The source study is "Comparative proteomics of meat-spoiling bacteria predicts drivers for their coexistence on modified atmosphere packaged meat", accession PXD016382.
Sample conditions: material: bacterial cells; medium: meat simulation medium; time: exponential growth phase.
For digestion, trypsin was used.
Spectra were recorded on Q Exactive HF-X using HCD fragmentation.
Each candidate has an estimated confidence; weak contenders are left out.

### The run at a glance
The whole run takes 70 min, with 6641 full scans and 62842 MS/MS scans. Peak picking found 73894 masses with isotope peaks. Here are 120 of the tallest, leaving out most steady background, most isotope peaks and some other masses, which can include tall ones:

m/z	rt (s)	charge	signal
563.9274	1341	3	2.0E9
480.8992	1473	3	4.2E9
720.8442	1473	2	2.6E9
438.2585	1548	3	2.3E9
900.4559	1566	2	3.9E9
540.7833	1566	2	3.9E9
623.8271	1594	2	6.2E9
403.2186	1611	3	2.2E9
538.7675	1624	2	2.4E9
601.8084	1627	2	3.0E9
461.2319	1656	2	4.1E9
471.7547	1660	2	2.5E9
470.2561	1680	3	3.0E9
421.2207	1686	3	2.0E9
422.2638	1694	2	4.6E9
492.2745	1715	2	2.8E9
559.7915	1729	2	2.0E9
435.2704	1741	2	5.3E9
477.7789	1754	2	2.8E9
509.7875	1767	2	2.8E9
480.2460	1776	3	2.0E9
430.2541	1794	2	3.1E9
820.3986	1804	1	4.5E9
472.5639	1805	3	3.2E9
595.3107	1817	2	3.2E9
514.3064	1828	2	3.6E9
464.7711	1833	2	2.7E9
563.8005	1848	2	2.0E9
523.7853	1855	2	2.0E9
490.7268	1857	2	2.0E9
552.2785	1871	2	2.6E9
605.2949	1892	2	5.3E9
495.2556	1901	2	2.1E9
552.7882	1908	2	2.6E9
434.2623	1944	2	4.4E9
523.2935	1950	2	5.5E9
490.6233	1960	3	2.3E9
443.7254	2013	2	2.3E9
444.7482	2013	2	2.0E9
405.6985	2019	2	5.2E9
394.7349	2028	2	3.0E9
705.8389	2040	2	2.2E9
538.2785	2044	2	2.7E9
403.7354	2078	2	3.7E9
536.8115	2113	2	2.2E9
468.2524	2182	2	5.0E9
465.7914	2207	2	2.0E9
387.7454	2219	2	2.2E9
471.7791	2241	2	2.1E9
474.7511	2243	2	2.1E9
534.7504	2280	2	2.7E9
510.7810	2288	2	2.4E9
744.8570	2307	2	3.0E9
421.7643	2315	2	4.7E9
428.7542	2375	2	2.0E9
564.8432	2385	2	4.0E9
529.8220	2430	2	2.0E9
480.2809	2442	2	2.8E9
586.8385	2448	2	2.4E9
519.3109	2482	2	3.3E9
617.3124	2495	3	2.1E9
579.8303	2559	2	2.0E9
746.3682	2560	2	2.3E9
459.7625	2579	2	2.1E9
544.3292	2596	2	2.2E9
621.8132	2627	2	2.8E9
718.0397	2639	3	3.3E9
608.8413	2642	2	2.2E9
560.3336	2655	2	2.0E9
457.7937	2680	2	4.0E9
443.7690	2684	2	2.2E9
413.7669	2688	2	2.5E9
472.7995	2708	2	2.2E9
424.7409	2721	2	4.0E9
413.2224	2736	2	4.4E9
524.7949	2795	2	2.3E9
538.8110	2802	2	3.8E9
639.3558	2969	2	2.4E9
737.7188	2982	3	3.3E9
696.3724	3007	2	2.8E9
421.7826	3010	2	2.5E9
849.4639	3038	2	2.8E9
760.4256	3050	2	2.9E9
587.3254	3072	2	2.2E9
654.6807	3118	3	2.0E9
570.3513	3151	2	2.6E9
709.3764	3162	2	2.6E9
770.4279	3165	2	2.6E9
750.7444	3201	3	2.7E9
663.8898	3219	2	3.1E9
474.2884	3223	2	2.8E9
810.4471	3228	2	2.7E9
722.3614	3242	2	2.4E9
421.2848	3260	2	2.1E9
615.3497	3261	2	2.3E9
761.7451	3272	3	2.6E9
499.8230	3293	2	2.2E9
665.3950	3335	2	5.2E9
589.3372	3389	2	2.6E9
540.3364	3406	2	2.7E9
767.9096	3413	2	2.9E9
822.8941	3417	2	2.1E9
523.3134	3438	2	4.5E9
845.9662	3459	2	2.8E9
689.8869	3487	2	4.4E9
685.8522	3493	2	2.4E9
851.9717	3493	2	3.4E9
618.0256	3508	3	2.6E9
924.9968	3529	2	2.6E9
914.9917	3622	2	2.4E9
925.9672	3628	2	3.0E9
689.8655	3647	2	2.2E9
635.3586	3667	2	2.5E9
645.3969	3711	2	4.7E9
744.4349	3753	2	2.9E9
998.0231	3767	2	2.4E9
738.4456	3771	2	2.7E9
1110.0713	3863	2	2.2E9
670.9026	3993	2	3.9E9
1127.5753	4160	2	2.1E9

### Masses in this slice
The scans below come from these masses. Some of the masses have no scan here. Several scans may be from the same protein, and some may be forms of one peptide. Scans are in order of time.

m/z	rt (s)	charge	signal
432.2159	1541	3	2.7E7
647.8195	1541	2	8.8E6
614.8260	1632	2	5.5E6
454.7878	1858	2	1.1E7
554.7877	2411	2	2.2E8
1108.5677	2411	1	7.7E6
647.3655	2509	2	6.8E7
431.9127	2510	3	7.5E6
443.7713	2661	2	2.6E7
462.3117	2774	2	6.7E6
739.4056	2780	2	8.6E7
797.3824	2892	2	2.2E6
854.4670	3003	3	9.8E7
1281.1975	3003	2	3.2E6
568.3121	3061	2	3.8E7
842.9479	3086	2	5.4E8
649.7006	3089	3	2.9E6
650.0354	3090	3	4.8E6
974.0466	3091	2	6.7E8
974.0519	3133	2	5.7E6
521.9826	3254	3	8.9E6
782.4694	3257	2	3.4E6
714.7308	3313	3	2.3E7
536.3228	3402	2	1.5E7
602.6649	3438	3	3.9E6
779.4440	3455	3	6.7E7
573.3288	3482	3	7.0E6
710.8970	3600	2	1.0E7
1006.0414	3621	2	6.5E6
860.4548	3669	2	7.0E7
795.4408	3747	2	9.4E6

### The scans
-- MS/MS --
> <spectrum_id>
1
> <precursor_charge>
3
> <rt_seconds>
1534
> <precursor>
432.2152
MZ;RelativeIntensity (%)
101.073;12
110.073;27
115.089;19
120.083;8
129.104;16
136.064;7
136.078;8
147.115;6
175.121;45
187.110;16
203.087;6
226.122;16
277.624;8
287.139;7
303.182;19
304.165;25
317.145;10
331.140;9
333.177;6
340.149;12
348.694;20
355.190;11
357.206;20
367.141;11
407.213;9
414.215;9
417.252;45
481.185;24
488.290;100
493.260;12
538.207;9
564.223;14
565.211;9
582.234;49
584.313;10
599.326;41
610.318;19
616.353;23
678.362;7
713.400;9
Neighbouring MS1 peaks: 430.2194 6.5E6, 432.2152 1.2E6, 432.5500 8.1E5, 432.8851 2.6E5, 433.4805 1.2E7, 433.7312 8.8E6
Fragment annotation: 101.07 -> immonium Q, 110.07 -> immonium H, 175.12 -> y1+, 226.12 -> internal PQ, 287.14 -> y2-NH3+, 304.17 -> y2+, 331.14 -> b6-H2O++, 340.15 -> b6++, 348.69 -> y6-NH3++, 357.21 -> y6++, 367.14 -> b3+, 417.25 -> y3+, 481.19 -> b4+, 488.29 -> y4+, 564.22 -> b5-H2O+, 565.21 -> b5-NH3+, 582.23 -> b5+, 599.33 -> y5-NH3+, 616.35 -> y5+, 713.40 -> y6+
Best candidate: DNHNTPQAIER
Estimated probability: 0.99
Protein: GNAT family N-acetyltransferase (RAK27_00005, A0AAW9JWF8)

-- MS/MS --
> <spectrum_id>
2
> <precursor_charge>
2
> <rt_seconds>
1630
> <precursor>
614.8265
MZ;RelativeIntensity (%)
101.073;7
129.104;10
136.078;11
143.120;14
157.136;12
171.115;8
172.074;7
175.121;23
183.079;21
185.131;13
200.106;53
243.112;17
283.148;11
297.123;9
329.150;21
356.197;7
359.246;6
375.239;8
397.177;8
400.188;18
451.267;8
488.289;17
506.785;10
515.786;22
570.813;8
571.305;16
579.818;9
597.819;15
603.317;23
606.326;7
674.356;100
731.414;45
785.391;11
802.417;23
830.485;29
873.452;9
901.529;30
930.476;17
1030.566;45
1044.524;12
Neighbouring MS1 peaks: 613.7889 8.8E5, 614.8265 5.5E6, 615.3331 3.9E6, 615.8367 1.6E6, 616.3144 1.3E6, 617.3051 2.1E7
Fragment annotation: 101.07 -> immonium Q, 157.14 -> a2+, 175.12 -> y1+, 185.13 -> b2+, 243.11 -> internal ANG, 356.20 -> b4+, 375.24 -> y3+, 674.36 -> y6+, 785.39 -> y7-NH3+, 802.42 -> y7+, 873.45 -> y8+, 930.48 -> y9+, 1044.52 -> y10+
Best candidate: LANGAQPSDTVR
Estimated probability: 0.99
Protein: Small ribosomal subunit protein bS16 (rpsP, A0AAW9K9C2)

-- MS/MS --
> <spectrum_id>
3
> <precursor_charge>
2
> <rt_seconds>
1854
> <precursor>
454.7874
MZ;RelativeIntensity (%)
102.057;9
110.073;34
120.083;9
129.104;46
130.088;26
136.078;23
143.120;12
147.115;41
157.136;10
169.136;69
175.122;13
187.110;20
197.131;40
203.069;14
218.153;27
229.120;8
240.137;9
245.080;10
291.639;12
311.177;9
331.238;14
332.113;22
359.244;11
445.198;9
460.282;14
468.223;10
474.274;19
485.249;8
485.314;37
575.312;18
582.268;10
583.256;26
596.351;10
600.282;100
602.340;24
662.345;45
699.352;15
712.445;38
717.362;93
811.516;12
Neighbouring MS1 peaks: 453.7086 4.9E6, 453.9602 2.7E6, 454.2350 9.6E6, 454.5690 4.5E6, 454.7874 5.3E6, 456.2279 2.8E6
Fragment annotation: 129.10 -> y1-H2O+, 130.09 -> y1-NH3+, 147.12 -> y1+, 169.14 -> a2+, 197.13 -> b2+, 240.14 -> internal PAA, 485.31 -> y5+, 596.35 -> y6-NH3+, 712.45 -> y7+, 811.52 -> y8+
Best candidate: PVVQPAAVK
Estimated probability: 0.99
Protein: Small ribosomal subunit protein bS16 (rpsP, A0AAW9K9C2)

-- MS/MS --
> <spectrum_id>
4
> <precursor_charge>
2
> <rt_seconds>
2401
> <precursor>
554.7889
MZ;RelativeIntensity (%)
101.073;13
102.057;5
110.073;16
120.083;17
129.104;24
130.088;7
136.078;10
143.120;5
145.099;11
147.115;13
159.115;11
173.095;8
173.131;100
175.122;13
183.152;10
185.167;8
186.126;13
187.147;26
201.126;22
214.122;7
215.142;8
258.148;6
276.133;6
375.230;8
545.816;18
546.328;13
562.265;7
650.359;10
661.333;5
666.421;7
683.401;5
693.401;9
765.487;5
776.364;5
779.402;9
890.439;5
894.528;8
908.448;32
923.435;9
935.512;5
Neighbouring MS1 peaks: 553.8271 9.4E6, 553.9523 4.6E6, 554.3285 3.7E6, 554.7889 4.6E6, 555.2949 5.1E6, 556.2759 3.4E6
Fragment annotation: 101.07 -> immonium Q, 102.06 -> immonium E, 120.08 -> immonium F, 129.10 -> y1-H2O+, 130.09 -> y1-NH3+, 147.12 -> y1+, 173.13 -> a2+, 201.13 -> b2+, 258.15 -> y2-H2O+, 375.23 -> y3+, 650.36 -> y5+, 779.40 -> y6+, 890.44 -> y7-H2O+, 908.45 -> y7+
Best candidate: SIEEFQVEK
Estimated probability: 0.99
Protein: Thioredoxin family protein (RAK27_15660, A0AAW9JU58)

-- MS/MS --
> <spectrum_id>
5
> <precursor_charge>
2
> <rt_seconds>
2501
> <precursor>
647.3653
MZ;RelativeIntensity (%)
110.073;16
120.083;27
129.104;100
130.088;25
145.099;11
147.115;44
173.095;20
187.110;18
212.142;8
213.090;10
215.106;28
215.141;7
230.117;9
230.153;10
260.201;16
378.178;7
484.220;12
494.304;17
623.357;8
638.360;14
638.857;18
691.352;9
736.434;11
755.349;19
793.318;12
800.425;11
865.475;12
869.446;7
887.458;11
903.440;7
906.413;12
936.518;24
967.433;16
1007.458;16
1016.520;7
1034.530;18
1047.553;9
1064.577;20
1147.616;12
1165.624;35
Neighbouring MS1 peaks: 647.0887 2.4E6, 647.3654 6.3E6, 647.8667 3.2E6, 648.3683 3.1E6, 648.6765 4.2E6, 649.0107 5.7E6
Fragment annotation: 120.08 -> immonium F, 129.10 -> y1-H2O+, 130.09 -> y1-NH3+, 147.12 -> y1+, 212.14 -> b2-H2O+, 230.12 -> internal TQ, 230.15 -> b2+, 260.20 -> y2+, 494.30 -> y4+, 638.36 -> prec-H2O++, 638.86 -> prec-NH3++, 736.43 -> y6+, 800.43 -> b7+, 865.48 -> y7+, 869.45 -> b8-H2O+, 887.46 -> b8+, 936.52 -> y8+, 1016.52 -> b9-H2O+, 1034.53 -> b9+, 1047.55 -> y9-NH3+, 1064.58 -> y9+, 1147.62 -> b10+, 1165.62 -> y10+
Best candidate: KTQAEIESFIK
Estimated probability: 0.99
Protein: Thioredoxin family protein (RAK27_15660, A0AAW9JU58)

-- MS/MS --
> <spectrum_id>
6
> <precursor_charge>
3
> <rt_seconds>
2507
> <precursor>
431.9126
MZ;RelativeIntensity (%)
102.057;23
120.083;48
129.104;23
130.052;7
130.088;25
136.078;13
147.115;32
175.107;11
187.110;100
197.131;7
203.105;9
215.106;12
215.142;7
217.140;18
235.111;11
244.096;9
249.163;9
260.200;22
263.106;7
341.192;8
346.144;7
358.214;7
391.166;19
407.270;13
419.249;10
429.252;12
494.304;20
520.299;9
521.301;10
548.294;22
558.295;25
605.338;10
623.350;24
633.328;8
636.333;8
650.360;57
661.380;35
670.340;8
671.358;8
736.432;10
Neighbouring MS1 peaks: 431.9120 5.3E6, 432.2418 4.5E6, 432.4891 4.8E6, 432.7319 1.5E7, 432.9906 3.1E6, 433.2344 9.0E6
The same neutral mass as scan 5, in a different charge state and at about the same time. The peaks in common include that scan's y1+, y2+, y4+ and y6+.
Fragment annotation: 102.06 -> immonium E, 120.08 -> immonium F, 129.10 -> y1-H2O+, 130.09 -> y1-NH3+, 147.12 -> y1+, 260.20 -> y2+, 358.21 -> b3+, 407.27 -> y3+, 429.25 -> b4+, 494.30 -> y4+, 558.30 -> b5+, 605.34 -> y5-H2O+, 623.35 -> y5+, 736.43 -> y6+
Best candidate: KTQAEIESFIK
Estimated probability: 0.99
Protein: Thioredoxin family protein (RAK27_15660, A0AAW9JU58)

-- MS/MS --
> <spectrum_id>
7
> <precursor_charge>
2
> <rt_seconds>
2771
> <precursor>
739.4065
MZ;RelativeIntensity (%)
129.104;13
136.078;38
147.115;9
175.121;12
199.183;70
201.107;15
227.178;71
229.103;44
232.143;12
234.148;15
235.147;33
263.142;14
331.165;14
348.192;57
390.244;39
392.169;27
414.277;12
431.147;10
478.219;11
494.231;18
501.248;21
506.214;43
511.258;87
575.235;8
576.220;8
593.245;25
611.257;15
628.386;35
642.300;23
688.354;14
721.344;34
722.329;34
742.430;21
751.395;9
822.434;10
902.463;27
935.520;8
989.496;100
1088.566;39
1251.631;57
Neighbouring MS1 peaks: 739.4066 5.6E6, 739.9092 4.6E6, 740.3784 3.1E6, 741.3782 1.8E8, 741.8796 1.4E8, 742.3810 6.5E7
Fragment annotation: 136.08 -> immonium Y, 175.12 -> y1+, 199.18 -> a2+, 227.18 -> b2+, 235.15 -> internal YV-CO, 263.14 -> internal YV, 390.24 -> b3+, 628.39 -> y6+, 742.43 -> y7+, 902.46 -> y8+, 989.50 -> y9+, 1088.57 -> y10+, 1251.63 -> y11+
Best candidate: IIYVSC(+57.02)NPATLAR
Estimated probability: 0.99
Protein: 23S rRNA (Uracil(1939)-C(5))-methyltransferase RlmD (rlmD, A0AAW9JQC8)

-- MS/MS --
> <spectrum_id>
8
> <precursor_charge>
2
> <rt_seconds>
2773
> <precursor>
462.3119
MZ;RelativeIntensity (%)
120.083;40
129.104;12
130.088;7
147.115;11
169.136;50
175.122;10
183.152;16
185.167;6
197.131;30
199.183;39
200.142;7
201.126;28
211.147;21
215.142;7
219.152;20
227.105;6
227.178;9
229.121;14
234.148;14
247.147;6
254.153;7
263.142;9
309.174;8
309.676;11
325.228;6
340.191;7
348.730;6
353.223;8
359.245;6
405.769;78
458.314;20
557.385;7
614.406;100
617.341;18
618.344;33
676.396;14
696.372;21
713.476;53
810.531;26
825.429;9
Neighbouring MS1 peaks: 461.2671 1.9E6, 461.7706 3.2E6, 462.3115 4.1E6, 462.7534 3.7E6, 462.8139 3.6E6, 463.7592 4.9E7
Fragment annotation: 169.14 -> internal PV-CO, 175.12 -> y1+, 183.15 -> a2+, 197.13 -> internal PV, 211.15 -> b2+, 254.15 -> internal PVG, 348.73 -> y7-NH3++, 353.22 -> internal PVGV, 359.25 -> y3+, 405.77 -> y8++, 458.31 -> y4+, 557.39 -> y5+, 614.41 -> y6+, 713.48 -> y7+, 810.53 -> y8+
Best candidate: IPVGVVAIR
Estimated probability: 0.99
Protein: Amidohydrolase (RAK27_02395, A0AAW9K251)

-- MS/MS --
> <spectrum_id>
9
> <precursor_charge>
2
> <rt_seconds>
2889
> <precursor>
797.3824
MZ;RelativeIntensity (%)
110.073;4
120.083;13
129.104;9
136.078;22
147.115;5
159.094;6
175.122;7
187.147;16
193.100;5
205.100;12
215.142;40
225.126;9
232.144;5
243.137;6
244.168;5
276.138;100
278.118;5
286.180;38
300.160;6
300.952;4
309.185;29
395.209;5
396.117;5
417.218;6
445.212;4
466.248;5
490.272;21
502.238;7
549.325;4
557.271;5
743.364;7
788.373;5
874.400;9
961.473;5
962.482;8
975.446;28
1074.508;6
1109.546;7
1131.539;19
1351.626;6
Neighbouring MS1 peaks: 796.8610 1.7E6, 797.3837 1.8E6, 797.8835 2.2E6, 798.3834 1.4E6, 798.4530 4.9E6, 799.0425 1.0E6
Fragment annotation: 136.08 -> immonium Y, 175.12 -> y1+, 215.14 -> a2+, 225.13 -> b2-H2O+, 232.14 -> y2+, 243.14 -> b2+, 278.12 -> internal GYG, 300.16 -> b3+, 395.21 -> y3+, 445.21 -> b4-H2O+, 466.25 -> y4+, 502.24 -> b5-H2O+, 557.27 -> y10-H2O++, 743.36 -> y6+, 788.37 -> prec-H2O++, 874.40 -> y7+, 975.45 -> y8+, 1131.54 -> y10+, 1351.63 -> y12+
Best candidate: ELGYGVTMNYAYGR
Estimated probability: 0.99
Protein: UPF0316 protein RAK27_00930 (RAK27_00930, A0AAW9JU55)

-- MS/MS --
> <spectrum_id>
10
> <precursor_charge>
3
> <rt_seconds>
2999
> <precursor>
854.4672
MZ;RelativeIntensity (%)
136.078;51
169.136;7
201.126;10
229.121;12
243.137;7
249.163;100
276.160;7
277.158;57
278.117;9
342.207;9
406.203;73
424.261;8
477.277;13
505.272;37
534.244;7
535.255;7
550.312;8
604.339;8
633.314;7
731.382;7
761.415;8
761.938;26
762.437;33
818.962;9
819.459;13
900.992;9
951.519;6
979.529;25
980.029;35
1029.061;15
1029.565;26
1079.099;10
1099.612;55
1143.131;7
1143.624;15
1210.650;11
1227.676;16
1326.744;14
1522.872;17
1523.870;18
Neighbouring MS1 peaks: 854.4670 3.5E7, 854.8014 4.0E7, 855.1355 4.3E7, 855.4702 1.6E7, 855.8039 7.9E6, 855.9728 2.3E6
Fragment annotation: 136.08 -> immonium Y, 201.13 -> internal EV-CO, 229.12 -> internal EV, 243.14 -> internal IE, 249.16 -> a2+, 276.16 -> y2+, 277.16 -> b2+, 278.12 -> internal YN, 342.21 -> internal IEV, 406.20 -> b3+, 424.26 -> internal PVVQ, 477.28 -> a4+, 505.27 -> b4+, 534.24 -> y4+, 550.31 -> y10++, 604.34 -> b5+, 633.31 -> y5+, 761.42 -> y6+, 761.94 -> y14++, 762.44 -> y14++ isotope, 818.96 -> y15++, 819.46 -> y15++ isotope, 979.53 -> y18++, 980.03 -> y18++ isotope, 1029.06 -> y19++, 1029.57 -> y19++ isotope, 1079.10 -> b20++, 1099.61 -> y10+, 1143.13 -> y21++, 1143.62 -> b21++, 1210.65 -> y11-NH3+, 1227.68 -> y11+, 1326.74 -> y12+, 1522.87 -> y14+, 1523.87 -> y14+ isotope
Best candidate: YIEVVGTYNPVVQPAAVKVEEEK
Estimated probability: 0.99
Protein: Small ribosomal subunit protein bS16 (rpsP, A0AAW9K9C2)

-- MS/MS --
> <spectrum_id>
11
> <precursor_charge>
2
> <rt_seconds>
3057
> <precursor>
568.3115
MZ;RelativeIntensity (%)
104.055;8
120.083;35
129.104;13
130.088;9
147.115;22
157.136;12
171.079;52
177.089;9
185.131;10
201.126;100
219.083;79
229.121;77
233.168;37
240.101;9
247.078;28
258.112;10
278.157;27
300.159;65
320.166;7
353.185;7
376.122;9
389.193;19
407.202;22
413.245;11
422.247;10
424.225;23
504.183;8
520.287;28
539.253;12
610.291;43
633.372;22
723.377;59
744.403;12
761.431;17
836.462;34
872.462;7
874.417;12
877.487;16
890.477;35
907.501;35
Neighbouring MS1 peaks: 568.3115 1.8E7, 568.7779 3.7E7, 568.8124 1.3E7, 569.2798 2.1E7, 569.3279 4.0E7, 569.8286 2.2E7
Fragment annotation: 129.10 -> y1-H2O+, 130.09 -> y1-NH3+, 147.12 -> y1+, 157.14 -> internal LA-CO, 185.13 -> internal LA, 201.13 -> a2+, 229.12 -> b2+, 300.16 -> b3+, 353.19 -> y7-H2O++, 407.20 -> y4-NH3+, 413.25 -> b4+, 424.23 -> y4+, 539.25 -> y5+, 610.29 -> y6+, 723.38 -> y7+, 836.46 -> y8+, 890.48 -> y9-NH3+, 907.50 -> y9+
Best candidate: DLALLADGGYK
Estimated probability: 0.99
Protein: 23S rRNA (Uracil(1939)-C(5))-methyltransferase RlmD (rlmD, A0AAW9JQC8)
Likely co-fragmented peptide: DMEQIIEMK [z=2] - 247.08 -> b2+, 278.16 -> y2+, 376.12 -> b3+, 504.18 -> b4+, 520.29 -> y4+, 633.37 -> y5+, 761.43 -> y6+

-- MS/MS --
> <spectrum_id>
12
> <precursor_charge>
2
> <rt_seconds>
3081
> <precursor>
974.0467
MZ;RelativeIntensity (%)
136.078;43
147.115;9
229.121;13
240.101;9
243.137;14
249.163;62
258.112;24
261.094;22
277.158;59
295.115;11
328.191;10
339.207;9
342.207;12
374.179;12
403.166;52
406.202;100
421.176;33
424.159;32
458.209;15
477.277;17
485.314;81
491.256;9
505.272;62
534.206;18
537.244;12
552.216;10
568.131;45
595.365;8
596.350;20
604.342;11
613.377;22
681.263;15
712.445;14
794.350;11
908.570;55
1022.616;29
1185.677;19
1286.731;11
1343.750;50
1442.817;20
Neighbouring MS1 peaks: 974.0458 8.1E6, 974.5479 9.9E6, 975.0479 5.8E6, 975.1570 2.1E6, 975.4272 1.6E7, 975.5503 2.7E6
Against scan 10, the neutral mass is about 614.30 Da lighter. Recurring here: scan 10's b2+, b3+, b4+ and b5+. Moved by the same mass: that scan's y6+ to 147.12 (y1+ here), y10+ to 485.31 (y5+ here), y11+ to 613.38 (y6+ here), y12+ to 712.45 (y7+ here), y14+ to 908.57 (y9+ here).
Fragment annotation: 136.08 -> immonium Y, 147.12 -> y1+, 229.12 -> internal EV, 243.14 -> internal IE, 249.16 -> a2+, 277.16 -> b2+, 328.19 -> internal EVV, 339.21 -> internal PAAV, 342.21 -> internal IEV, 406.20 -> b3+, 477.28 -> a4+, 485.31 -> y5+, 505.27 -> b4+, 596.35 -> y6-NH3+, 604.34 -> b5+, 613.38 -> y6+, 712.45 -> y7+, 908.57 -> y9+, 1022.62 -> y10+, 1185.68 -> y11+, 1286.73 -> y12+, 1343.75 -> y13+, 1442.82 -> y14+
Best candidate: YIEVVGTYNPVVQPAAVK
Estimated probability: 0.99
Protein: Small ribosomal subunit protein bS16 (rpsP, A0AAW9K9C2)

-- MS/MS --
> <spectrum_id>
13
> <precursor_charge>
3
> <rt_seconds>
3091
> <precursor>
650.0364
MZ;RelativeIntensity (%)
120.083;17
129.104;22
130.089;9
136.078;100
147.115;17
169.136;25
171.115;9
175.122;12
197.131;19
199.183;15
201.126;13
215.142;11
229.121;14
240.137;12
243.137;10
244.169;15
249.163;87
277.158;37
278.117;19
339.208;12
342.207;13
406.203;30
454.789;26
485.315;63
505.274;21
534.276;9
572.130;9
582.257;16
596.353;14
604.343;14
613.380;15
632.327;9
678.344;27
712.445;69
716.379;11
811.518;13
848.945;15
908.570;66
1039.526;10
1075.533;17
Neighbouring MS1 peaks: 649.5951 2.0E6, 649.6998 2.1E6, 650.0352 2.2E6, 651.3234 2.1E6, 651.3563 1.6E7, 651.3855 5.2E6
Fragment annotation: 129.10 -> y1-H2O+, 130.09 -> y1-NH3+, 136.08 -> immonium Y, 147.12 -> y1+, 169.14 -> internal PV-CO, 171.12 -> internal AV, 197.13 -> internal PV, 201.13 -> internal EV-CO, 215.14 -> internal IE-CO, 229.12 -> internal EV, 240.14 -> internal PAA, 243.14 -> internal IE, 249.16 -> a2+, 277.16 -> b2+, 278.12 -> internal YN, 339.21 -> internal PAAV, 342.21 -> internal IEV, 406.20 -> b3+, 454.79 -> y9++, 485.32 -> y5+, 505.27 -> b4+, 596.35 -> y6-NH3+, 604.34 -> b5+, 613.38 -> y6+, 712.45 -> y7+, 811.52 -> y8+, 908.57 -> y9+, 1039.53 -> b9+
Best candidate: YIEVVGTYNPVVQPAAVK selected as M+1
Estimated probability: 0.99
Protein: Small ribosomal subunit protein bS16 (rpsP, A0AAW9K9C2)

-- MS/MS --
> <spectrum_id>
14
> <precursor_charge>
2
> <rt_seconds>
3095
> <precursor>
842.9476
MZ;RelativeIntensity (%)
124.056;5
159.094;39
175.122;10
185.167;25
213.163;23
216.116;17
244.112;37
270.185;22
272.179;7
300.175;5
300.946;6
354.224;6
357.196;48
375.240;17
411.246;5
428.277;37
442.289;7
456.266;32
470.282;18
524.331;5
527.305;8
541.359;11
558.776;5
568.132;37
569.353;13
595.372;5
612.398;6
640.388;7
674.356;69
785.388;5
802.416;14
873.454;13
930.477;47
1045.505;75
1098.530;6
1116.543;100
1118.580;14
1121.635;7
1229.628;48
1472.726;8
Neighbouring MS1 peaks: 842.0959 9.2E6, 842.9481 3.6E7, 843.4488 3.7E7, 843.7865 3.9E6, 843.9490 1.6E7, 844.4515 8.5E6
Against scan 2, the neutral mass is about 456.24 Da heavier. The peaks in common include scan 2's y1+, y3+, y6+, y7+, y8+ and y9+.
Fragment annotation: 159.09 -> immonium W, 175.12 -> y1+, 185.17 -> a2+, 213.16 -> b2+, 216.12 -> internal GW-CO, 244.11 -> internal GW, 270.19 -> b3+, 272.18 -> internal WL-CO, 300.18 -> internal WL, 357.20 -> internal LGW, 375.24 -> y3+, 456.27 -> b4+, 470.28 -> internal LGWL, 541.36 -> a5+, 558.78 -> y11++, 569.35 -> b5+, 612.40 -> a6+, 640.39 -> b6+, 674.36 -> y6+, 785.39 -> y7-NH3+, 802.42 -> y7+, 873.45 -> y8+, 930.48 -> y9+, 1045.51 -> y10+, 1098.53 -> y11-H2O+, 1116.54 -> y11+, 1229.63 -> y12+, 1472.73 -> y14+
Best candidate: VLGWLAN(+0.98)GAQPSDTVR
Estimated probability: 0.99
Protein: Small ribosomal subunit protein bS16 (rpsP, A0AAW9K9C2)

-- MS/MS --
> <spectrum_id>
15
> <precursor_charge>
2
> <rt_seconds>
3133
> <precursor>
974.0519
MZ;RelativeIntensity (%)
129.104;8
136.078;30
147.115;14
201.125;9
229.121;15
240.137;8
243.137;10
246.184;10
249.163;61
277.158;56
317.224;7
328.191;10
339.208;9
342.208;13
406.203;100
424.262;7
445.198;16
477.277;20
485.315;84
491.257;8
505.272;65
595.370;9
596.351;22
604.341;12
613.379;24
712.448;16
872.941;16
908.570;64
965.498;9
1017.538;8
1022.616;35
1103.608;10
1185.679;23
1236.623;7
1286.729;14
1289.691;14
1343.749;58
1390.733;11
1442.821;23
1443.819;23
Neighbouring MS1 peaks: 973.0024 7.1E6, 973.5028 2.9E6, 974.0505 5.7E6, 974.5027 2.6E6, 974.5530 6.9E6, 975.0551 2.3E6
Same precursor as scan 12. Shared peaks include scan 12's y6+, y7+, y9+, y10+, y11+, y12+, y13+ and y14+.
Fragment annotation: 129.10 -> y1-H2O+, 136.08 -> immonium Y, 147.12 -> y1+, 201.13 -> internal EV-CO, 229.12 -> internal EV, 240.14 -> internal PAA, 243.14 -> internal IE, 246.18 -> y2+, 249.16 -> a2+, 277.16 -> b2+, 317.22 -> y3+, 328.19 -> internal EVV, 339.21 -> internal PAAV, 342.21 -> internal IEV, 406.20 -> b3+, 424.26 -> internal PVVQ, 477.28 -> a4+, 485.32 -> y5+, 505.27 -> b4+, 596.35 -> y6-NH3+, 604.34 -> b5+, 613.38 -> y6+, 712.45 -> y7+, 908.57 -> y9+, 1022.62 -> y10+, 1185.68 -> y11+, 1286.73 -> y12+, 1343.75 -> y13+, 1442.82 -> y14+, 1443.82 -> y14+ isotope
Best candidate: YIEVVGTYNPVVQPAAVK
Estimated probability: 0.90
Protein: Small ribosomal subunit protein bS16 (rpsP, A0AAW9K9C2)

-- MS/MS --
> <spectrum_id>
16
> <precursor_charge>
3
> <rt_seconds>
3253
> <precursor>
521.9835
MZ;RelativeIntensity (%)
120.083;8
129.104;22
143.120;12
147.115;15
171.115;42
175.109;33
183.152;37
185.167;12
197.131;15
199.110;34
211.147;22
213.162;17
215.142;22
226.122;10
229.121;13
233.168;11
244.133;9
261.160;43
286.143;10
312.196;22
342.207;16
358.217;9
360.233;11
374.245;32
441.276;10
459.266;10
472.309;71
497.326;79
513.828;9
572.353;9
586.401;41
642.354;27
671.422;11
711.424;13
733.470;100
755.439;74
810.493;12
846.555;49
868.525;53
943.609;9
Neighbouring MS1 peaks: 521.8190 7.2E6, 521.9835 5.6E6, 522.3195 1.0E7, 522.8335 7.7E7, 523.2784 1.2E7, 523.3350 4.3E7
Fragment annotation: 147.12 -> y1+, 215.14 -> a2+, 497.33 -> y4+, 711.42 -> y6+, 810.49 -> y7+
Best candidate: ELAVDLLVVDPPRK
Estimated probability: 0.90
Protein: 23S rRNA (Uracil(1939)-C(5))-methyltransferase RlmD (rlmD, A0AAW9JQC8)

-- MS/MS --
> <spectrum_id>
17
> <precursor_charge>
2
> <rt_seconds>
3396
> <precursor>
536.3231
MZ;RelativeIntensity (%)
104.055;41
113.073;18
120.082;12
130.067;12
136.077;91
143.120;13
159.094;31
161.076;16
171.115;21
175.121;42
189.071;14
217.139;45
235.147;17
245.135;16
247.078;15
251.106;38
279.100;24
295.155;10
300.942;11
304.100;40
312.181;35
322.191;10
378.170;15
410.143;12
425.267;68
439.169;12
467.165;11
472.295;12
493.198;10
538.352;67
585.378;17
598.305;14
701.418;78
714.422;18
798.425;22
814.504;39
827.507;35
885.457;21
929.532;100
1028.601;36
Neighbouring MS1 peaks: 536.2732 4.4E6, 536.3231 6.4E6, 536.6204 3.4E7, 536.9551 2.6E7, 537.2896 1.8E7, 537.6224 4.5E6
Fragment annotation: 104.06 -> immonium M, 175.12 -> y1+, 217.14 -> a2+, 245.14 -> b2+, 472.30 -> y4+, 585.38 -> y5+, 714.42 -> y6+, 827.51 -> y7+
Best candidate: MILEILSPR
Estimated probability: 0.99
Protein: UPF0316 protein RAK27_00930 (RAK27_00930, A0AAW9JU55)

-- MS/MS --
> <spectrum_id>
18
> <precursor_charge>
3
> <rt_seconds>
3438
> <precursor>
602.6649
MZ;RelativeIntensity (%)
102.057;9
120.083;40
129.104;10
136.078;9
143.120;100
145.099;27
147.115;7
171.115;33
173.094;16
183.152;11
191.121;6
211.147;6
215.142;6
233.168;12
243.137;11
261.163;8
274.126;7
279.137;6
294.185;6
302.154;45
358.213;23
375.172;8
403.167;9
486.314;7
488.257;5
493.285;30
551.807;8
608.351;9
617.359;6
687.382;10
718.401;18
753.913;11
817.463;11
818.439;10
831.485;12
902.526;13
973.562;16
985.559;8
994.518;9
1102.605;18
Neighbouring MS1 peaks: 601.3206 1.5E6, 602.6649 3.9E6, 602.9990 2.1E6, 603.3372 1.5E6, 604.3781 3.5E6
Fragment annotation: 102.06 -> immonium E, 120.08 -> immonium F, 129.10 -> y1-H2O+, 143.12 -> a2+, 147.12 -> y1+, 171.12 -> b2+, 215.14 -> internal LT, 233.17 -> internal FI-CO, 243.14 -> internal LE, 261.16 -> internal FI, 358.21 -> y3+, 486.31 -> y4+, 551.81 -> y10++, 608.35 -> y11++, 718.40 -> y6+, 753.91 -> y14++, 818.44 -> y15++, 831.49 -> y7+, 902.53 -> y8+, 973.56 -> y9+, 1102.61 -> y10+
Best candidate: GLEGSFIEAALTMKPNK
Estimated probability: 0.99
Protein: 23S rRNA (Uracil(1939)-C(5))-methyltransferase RlmD (rlmD, A0AAW9JQC8)

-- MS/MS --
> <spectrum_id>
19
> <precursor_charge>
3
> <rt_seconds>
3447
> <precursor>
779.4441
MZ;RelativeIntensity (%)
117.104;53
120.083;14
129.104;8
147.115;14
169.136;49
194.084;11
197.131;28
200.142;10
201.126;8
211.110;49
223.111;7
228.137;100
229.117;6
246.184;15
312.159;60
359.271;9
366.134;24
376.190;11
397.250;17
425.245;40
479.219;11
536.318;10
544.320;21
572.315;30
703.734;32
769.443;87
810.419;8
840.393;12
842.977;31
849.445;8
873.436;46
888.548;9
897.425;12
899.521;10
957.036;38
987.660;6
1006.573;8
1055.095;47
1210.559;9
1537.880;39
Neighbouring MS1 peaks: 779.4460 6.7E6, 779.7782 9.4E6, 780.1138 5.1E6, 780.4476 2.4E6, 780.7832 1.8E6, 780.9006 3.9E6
Fragment annotation: 120.08 -> immonium F, 129.10 -> y1-H2O+, 147.12 -> y1+, 169.14 -> internal PV-CO, 197.13 -> internal PV, 200.14 -> a2+, 201.13 -> internal VT, 211.11 -> b2-NH3+, 228.14 -> b2+, 246.18 -> y2+, 312.16 -> internal PVD, 359.27 -> y3+, 376.19 -> internal DLF, 425.25 -> internal PVDL, 572.32 -> internal PVDLF, 703.73 -> y19+++, 769.44 -> y14++, 842.98 -> y15++, 888.55 -> y8+, 899.52 -> y16++, 957.04 -> y17++, 1006.57 -> y18++, 1055.10 -> y19++, 1537.88 -> y14+
Best candidate: VQPVDLFPQTSHVESVTLLVK
Estimated probability: 0.99
Protein: 23S rRNA (Uracil(1939)-C(5))-methyltransferase RlmD (rlmD, A0AAW9JQC8)

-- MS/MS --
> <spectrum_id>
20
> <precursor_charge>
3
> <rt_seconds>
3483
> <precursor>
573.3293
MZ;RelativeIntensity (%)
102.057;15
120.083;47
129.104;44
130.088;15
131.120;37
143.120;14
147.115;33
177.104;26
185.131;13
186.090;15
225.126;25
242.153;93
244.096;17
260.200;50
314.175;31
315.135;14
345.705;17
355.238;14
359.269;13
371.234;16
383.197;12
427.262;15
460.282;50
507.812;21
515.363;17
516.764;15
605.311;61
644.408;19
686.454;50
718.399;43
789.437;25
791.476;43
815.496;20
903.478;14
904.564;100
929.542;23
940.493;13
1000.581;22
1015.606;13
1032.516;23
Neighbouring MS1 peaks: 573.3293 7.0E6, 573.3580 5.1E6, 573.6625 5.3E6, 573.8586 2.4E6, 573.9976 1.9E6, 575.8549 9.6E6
Fragment annotation: 102.06 -> immonium E, 120.08 -> immonium F, 129.10 -> y1-H2O+, 130.09 -> y1-NH3+, 147.12 -> y1+, 185.13 -> internal IA, 186.09 -> internal GQ, 242.15 -> internal GIA, 244.10 -> internal NE, 260.20 -> y2+, 314.18 -> internal LAE, 315.14 -> internal ANE, 371.23 -> y3-H2O+, 427.26 -> internal EILA, 460.28 -> y4+, 516.76 -> b10++, 605.31 -> b6+, 686.45 -> y6+, 718.40 -> b7+, 789.44 -> b8+, 815.50 -> y7+, 903.48 -> b9+, 929.54 -> y8+, 1000.58 -> y9+, 1032.52 -> b10+
Best candidate: KFSGQGIANEILAEIK
Estimated probability: 0.99
Protein: GNAT family N-acetyltransferase (RAK27_00005, A0AAW9JWF8)

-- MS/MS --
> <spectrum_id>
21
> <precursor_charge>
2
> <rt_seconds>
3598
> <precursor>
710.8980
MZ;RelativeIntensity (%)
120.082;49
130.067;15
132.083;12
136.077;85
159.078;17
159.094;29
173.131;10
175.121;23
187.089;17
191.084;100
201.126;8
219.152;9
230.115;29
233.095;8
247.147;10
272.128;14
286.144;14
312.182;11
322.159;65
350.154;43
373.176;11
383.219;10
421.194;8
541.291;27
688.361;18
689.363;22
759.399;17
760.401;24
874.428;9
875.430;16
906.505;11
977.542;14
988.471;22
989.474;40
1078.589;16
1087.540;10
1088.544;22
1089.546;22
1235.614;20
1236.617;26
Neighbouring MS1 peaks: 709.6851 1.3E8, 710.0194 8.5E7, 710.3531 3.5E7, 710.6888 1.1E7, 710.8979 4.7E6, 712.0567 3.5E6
Fragment annotation: 120.08 -> immonium F, 159.08 -> b2+, 230.12 -> b3+, 906.51 -> y8+, 977.54 -> y9+, 1078.59 -> y10+
Best candidate: TGALTAAADIFELK
Estimated probability: 0.90
Protein: Amidohydrolase (RAK27_02395, A0AAW9K251)
Likely co-fragmented peptide: YWASLGDVFVNDAFGTAHR [z=3] - 175.12 -> y1+, 312.18 -> y2+, 350.15 -> b2+, 383.22 -> y3+, 421.19 -> b3+, 541.29 -> y5+, 688.36 -> y6+, 759.40 -> y7+, 874.43 -> y8+, 988.47 -> y9+, 1087.54 -> y10+

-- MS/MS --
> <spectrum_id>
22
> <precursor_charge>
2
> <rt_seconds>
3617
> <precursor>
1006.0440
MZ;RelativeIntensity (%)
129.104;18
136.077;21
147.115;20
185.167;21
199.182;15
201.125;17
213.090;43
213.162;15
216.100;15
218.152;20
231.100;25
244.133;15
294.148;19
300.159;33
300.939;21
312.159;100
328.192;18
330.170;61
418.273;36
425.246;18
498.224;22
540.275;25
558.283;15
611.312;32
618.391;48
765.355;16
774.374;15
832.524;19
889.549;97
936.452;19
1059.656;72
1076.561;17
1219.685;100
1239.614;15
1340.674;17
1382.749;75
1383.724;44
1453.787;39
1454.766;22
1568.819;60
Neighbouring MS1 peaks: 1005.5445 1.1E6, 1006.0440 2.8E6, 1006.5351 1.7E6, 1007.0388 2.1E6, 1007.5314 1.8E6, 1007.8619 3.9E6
Fragment annotation: 129.10 -> y1-H2O+, 136.08 -> immonium Y, 147.12 -> y1+, 185.17 -> internal VI-CO, 201.13 -> y2-NH3+, 213.09 -> b2-H2O+, 213.16 -> internal VI, 218.15 -> y2+, 231.10 -> b2+, 300.16 -> internal IDA, 312.16 -> b3-H2O+, 328.19 -> internal VID, 330.17 -> b3+, 418.27 -> y4+, 425.25 -> b4-H2O+, 540.28 -> b5-H2O+, 558.28 -> b5+, 611.31 -> b6-H2O+, 618.39 -> y6+, 774.37 -> b7-H2O+, 832.52 -> y8+, 889.55 -> y9+, 1059.66 -> y11+, 1219.69 -> y12+, 1382.75 -> y13+, 1453.79 -> y14+, 1568.82 -> y15+
Best candidate: ETVIDAYC(+57.02)GIGTISLSLAK
Estimated probability: 0.90
Protein: 23S rRNA (Uracil(1939)-C(5))-methyltransferase RlmD (rlmD, A0AAW9JQC8)

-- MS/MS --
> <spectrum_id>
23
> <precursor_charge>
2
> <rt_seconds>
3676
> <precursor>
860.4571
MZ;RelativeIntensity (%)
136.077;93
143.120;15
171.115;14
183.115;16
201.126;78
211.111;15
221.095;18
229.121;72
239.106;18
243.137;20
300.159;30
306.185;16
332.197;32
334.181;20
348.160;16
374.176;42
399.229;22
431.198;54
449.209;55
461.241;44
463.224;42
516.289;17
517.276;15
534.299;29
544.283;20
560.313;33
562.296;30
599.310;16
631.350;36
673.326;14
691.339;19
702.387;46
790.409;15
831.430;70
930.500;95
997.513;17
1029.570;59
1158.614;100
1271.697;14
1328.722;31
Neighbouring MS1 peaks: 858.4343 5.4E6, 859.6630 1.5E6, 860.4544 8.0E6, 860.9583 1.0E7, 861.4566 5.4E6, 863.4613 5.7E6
Fragment annotation: 136.08 -> immonium Y, 143.12 -> internal GI-CO, 171.12 -> internal GI, 201.13 -> a2+, 211.11 -> b2-H2O+, 221.10 -> internal YG, 229.12 -> b2+, 243.14 -> internal IE, 300.16 -> internal GIE, 332.20 -> y3+, 334.18 -> internal YGI, 374.18 -> b3-H2O+, 399.23 -> internal GIEV, 431.20 -> b4-H2O+, 449.21 -> b4+, 461.24 -> y4+, 463.22 -> internal YGIE, 534.30 -> a5+, 544.28 -> b5-H2O+, 560.31 -> y5+, 562.30 -> b5+, 631.35 -> y6+, 673.33 -> b6-H2O+, 691.34 -> b6+, 702.39 -> y7+, 790.41 -> b7+, 831.43 -> y8+, 930.50 -> y9+, 1029.57 -> y10+, 1158.61 -> y11+, 1271.70 -> y12+, 1328.72 -> y13+
Best candidate: EVYGIEVVEAAVENAK
Estimated probability: 0.99
Protein: 23S rRNA (Uracil(1939)-C(5))-methyltransferase RlmD (rlmD, A0AAW9JQC8)

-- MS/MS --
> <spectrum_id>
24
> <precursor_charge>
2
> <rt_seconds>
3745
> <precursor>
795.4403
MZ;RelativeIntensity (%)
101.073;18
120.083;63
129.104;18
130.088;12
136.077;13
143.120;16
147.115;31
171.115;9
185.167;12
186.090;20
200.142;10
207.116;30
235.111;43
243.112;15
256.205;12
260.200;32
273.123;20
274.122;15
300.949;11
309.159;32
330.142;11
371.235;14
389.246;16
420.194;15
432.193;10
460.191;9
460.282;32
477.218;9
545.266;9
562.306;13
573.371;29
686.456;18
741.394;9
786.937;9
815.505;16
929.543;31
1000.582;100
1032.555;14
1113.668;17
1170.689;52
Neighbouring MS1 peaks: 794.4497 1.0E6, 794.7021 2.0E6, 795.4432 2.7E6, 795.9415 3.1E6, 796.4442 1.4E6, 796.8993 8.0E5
Compared with scan 20, the neutral mass is about 128.10 Da lighter. Shared peaks include scan 20's y1+, y2+, y4+, y6+, y7+, y8+ and y9+. Shifted by that mass: scan 20's b6+ to 477.22 (b5+ here).
Fragment annotation: 101.07 -> immonium Q, 120.08 -> immonium F, 129.10 -> y1-H2O+, 130.09 -> y1-NH3+, 143.12 -> internal GI-CO, 147.12 -> y1+, 171.12 -> internal GI, 186.09 -> internal GQ, 207.12 -> a2+, 235.11 -> b2+, 243.11 -> internal GQG, 260.20 -> y2+, 273.12 -> internal SGQ, 274.12 -> b3-H2O+, 371.24 -> y3-H2O+, 389.25 -> y3+, 420.19 -> b4+, 460.19 -> b5-NH3+, 460.28 -> y4+, 477.22 -> b5+, 573.37 -> y5+, 686.46 -> y6+, 815.51 -> y7+, 929.54 -> y8+, 1000.58 -> y9+, 1113.67 -> y10+, 1170.69 -> y11+
Best candidate: FSGQGIANEILAEIK
Estimated probability: 0.99
Protein: GNAT family N-acetyltransferase (RAK27_00005, A0AAW9JWF8)

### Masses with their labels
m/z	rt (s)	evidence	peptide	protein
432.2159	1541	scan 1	DNHNTPQAIER	GNAT family N-acetyltransferase (A0AAW9JWF8)
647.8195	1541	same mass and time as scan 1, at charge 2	DNHNTPQAIER	GNAT family N-acetyltransferase (A0AAW9JWF8)
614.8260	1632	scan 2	LANGAQPSDTVR	rpsP
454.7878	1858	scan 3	PVVQPAAVK	rpsP
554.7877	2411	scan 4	SIEEFQVEK	Thioredoxin family protein (A0AAW9JU58)
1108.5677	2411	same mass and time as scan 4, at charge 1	SIEEFQVEK	Thioredoxin family protein (A0AAW9JU58)
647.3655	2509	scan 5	KTQAEIESFIK	Thioredoxin family protein (A0AAW9JU58)
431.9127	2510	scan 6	KTQAEIESFIK	Thioredoxin family protein (A0AAW9JU58)
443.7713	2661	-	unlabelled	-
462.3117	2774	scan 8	IPVGVVAIR	Amidohydrolase (A0AAW9K251)
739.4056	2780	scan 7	IIYVSC(+57.02)NPATLAR	rlmD
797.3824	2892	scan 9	ELGYGVTMNYAYGR	UPF0316 protein RAK27_00930 (A0AAW9JU55)
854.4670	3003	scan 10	YIEVVGTYNPVVQPAAVKVEEEK	rpsP
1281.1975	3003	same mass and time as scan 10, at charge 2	YIEVVGTYNPVVQPAAVKVEEEK	rpsP
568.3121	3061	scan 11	DLALLADGGYK	rlmD
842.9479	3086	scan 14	VLGWLAN(+0.98)GAQPSDTVR	rpsP
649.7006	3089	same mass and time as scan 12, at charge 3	YIEVVGTYNPVVQPAAVK	rpsP
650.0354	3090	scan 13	YIEVVGTYNPVVQPAAVK selected as M+1	rpsP
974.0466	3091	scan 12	YIEVVGTYNPVVQPAAVK	rpsP
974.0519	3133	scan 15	YIEVVGTYNPVVQPAAVK	rpsP
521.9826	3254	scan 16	ELAVDLLVVDPPRK	rlmD
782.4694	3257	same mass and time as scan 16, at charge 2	ELAVDLLVVDPPRK	rlmD
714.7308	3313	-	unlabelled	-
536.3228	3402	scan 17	MILEILSPR	UPF0316 protein RAK27_00930 (A0AAW9JU55)
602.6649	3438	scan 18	GLEGSFIEAALTMKPNK	rlmD
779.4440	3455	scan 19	VQPVDLFPQTSHVESVTLLVK	rlmD
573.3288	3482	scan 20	KFSGQGIANEILAEIK	GNAT family N-acetyltransferase (A0AAW9JWF8)
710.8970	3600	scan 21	TGALTAAADIFELK	Amidohydrolase (A0AAW9K251)
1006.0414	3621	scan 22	ETVIDAYC(+57.02)GIGTISLSLAK	rlmD
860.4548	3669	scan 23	EVYGIEVVEAAVENAK	rlmD
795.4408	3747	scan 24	FSGQGIANEILAEIK	GNAT family N-acetyltransferase (A0AAW9JWF8)

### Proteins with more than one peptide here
- Scans 1, 20 and 24: 3 peptides of GNAT family N-acetyltransferase (RAK27_00005, A0AAW9JWF8). These scans cover residues 45-55 and 104-119 of its 176 residues.
- Scans 2, 3, 10, 12, 13, 14 and 15: 5 peptides of Small ribosomal subunit protein bS16 (rpsP, A0AAW9K9C2). These scans cover residues 33-71 of its 90 residues.
- Scans 4, 5 and 6: 2 peptides of Thioredoxin family protein (RAK27_15660, A0AAW9JU58). These scans cover residues 6-14 and 91-101 of its 104 residues.
- Scans 7, 11, 16, 18, 19, 22 and 23: 7 peptides of 23S rRNA (Uracil(1939)-C(5))-methyltransferase RlmD (rlmD, A0AAW9JQC8). These scans cover residues 313-331, 335-350, 379-433 and 437-457 of its 458 residues.
- Scans 8 and 21: 2 peptides of Amidohydrolase (RAK27_02395, A0AAW9K251). These scans cover residues 165-187 of its 390 residues.
- Scans 9 and 17: 2 peptides of UPF0316 protein RAK27_00930 (RAK27_00930, A0AAW9JU55). These scans cover residues 110-123 and 128-136 of its 181 residues.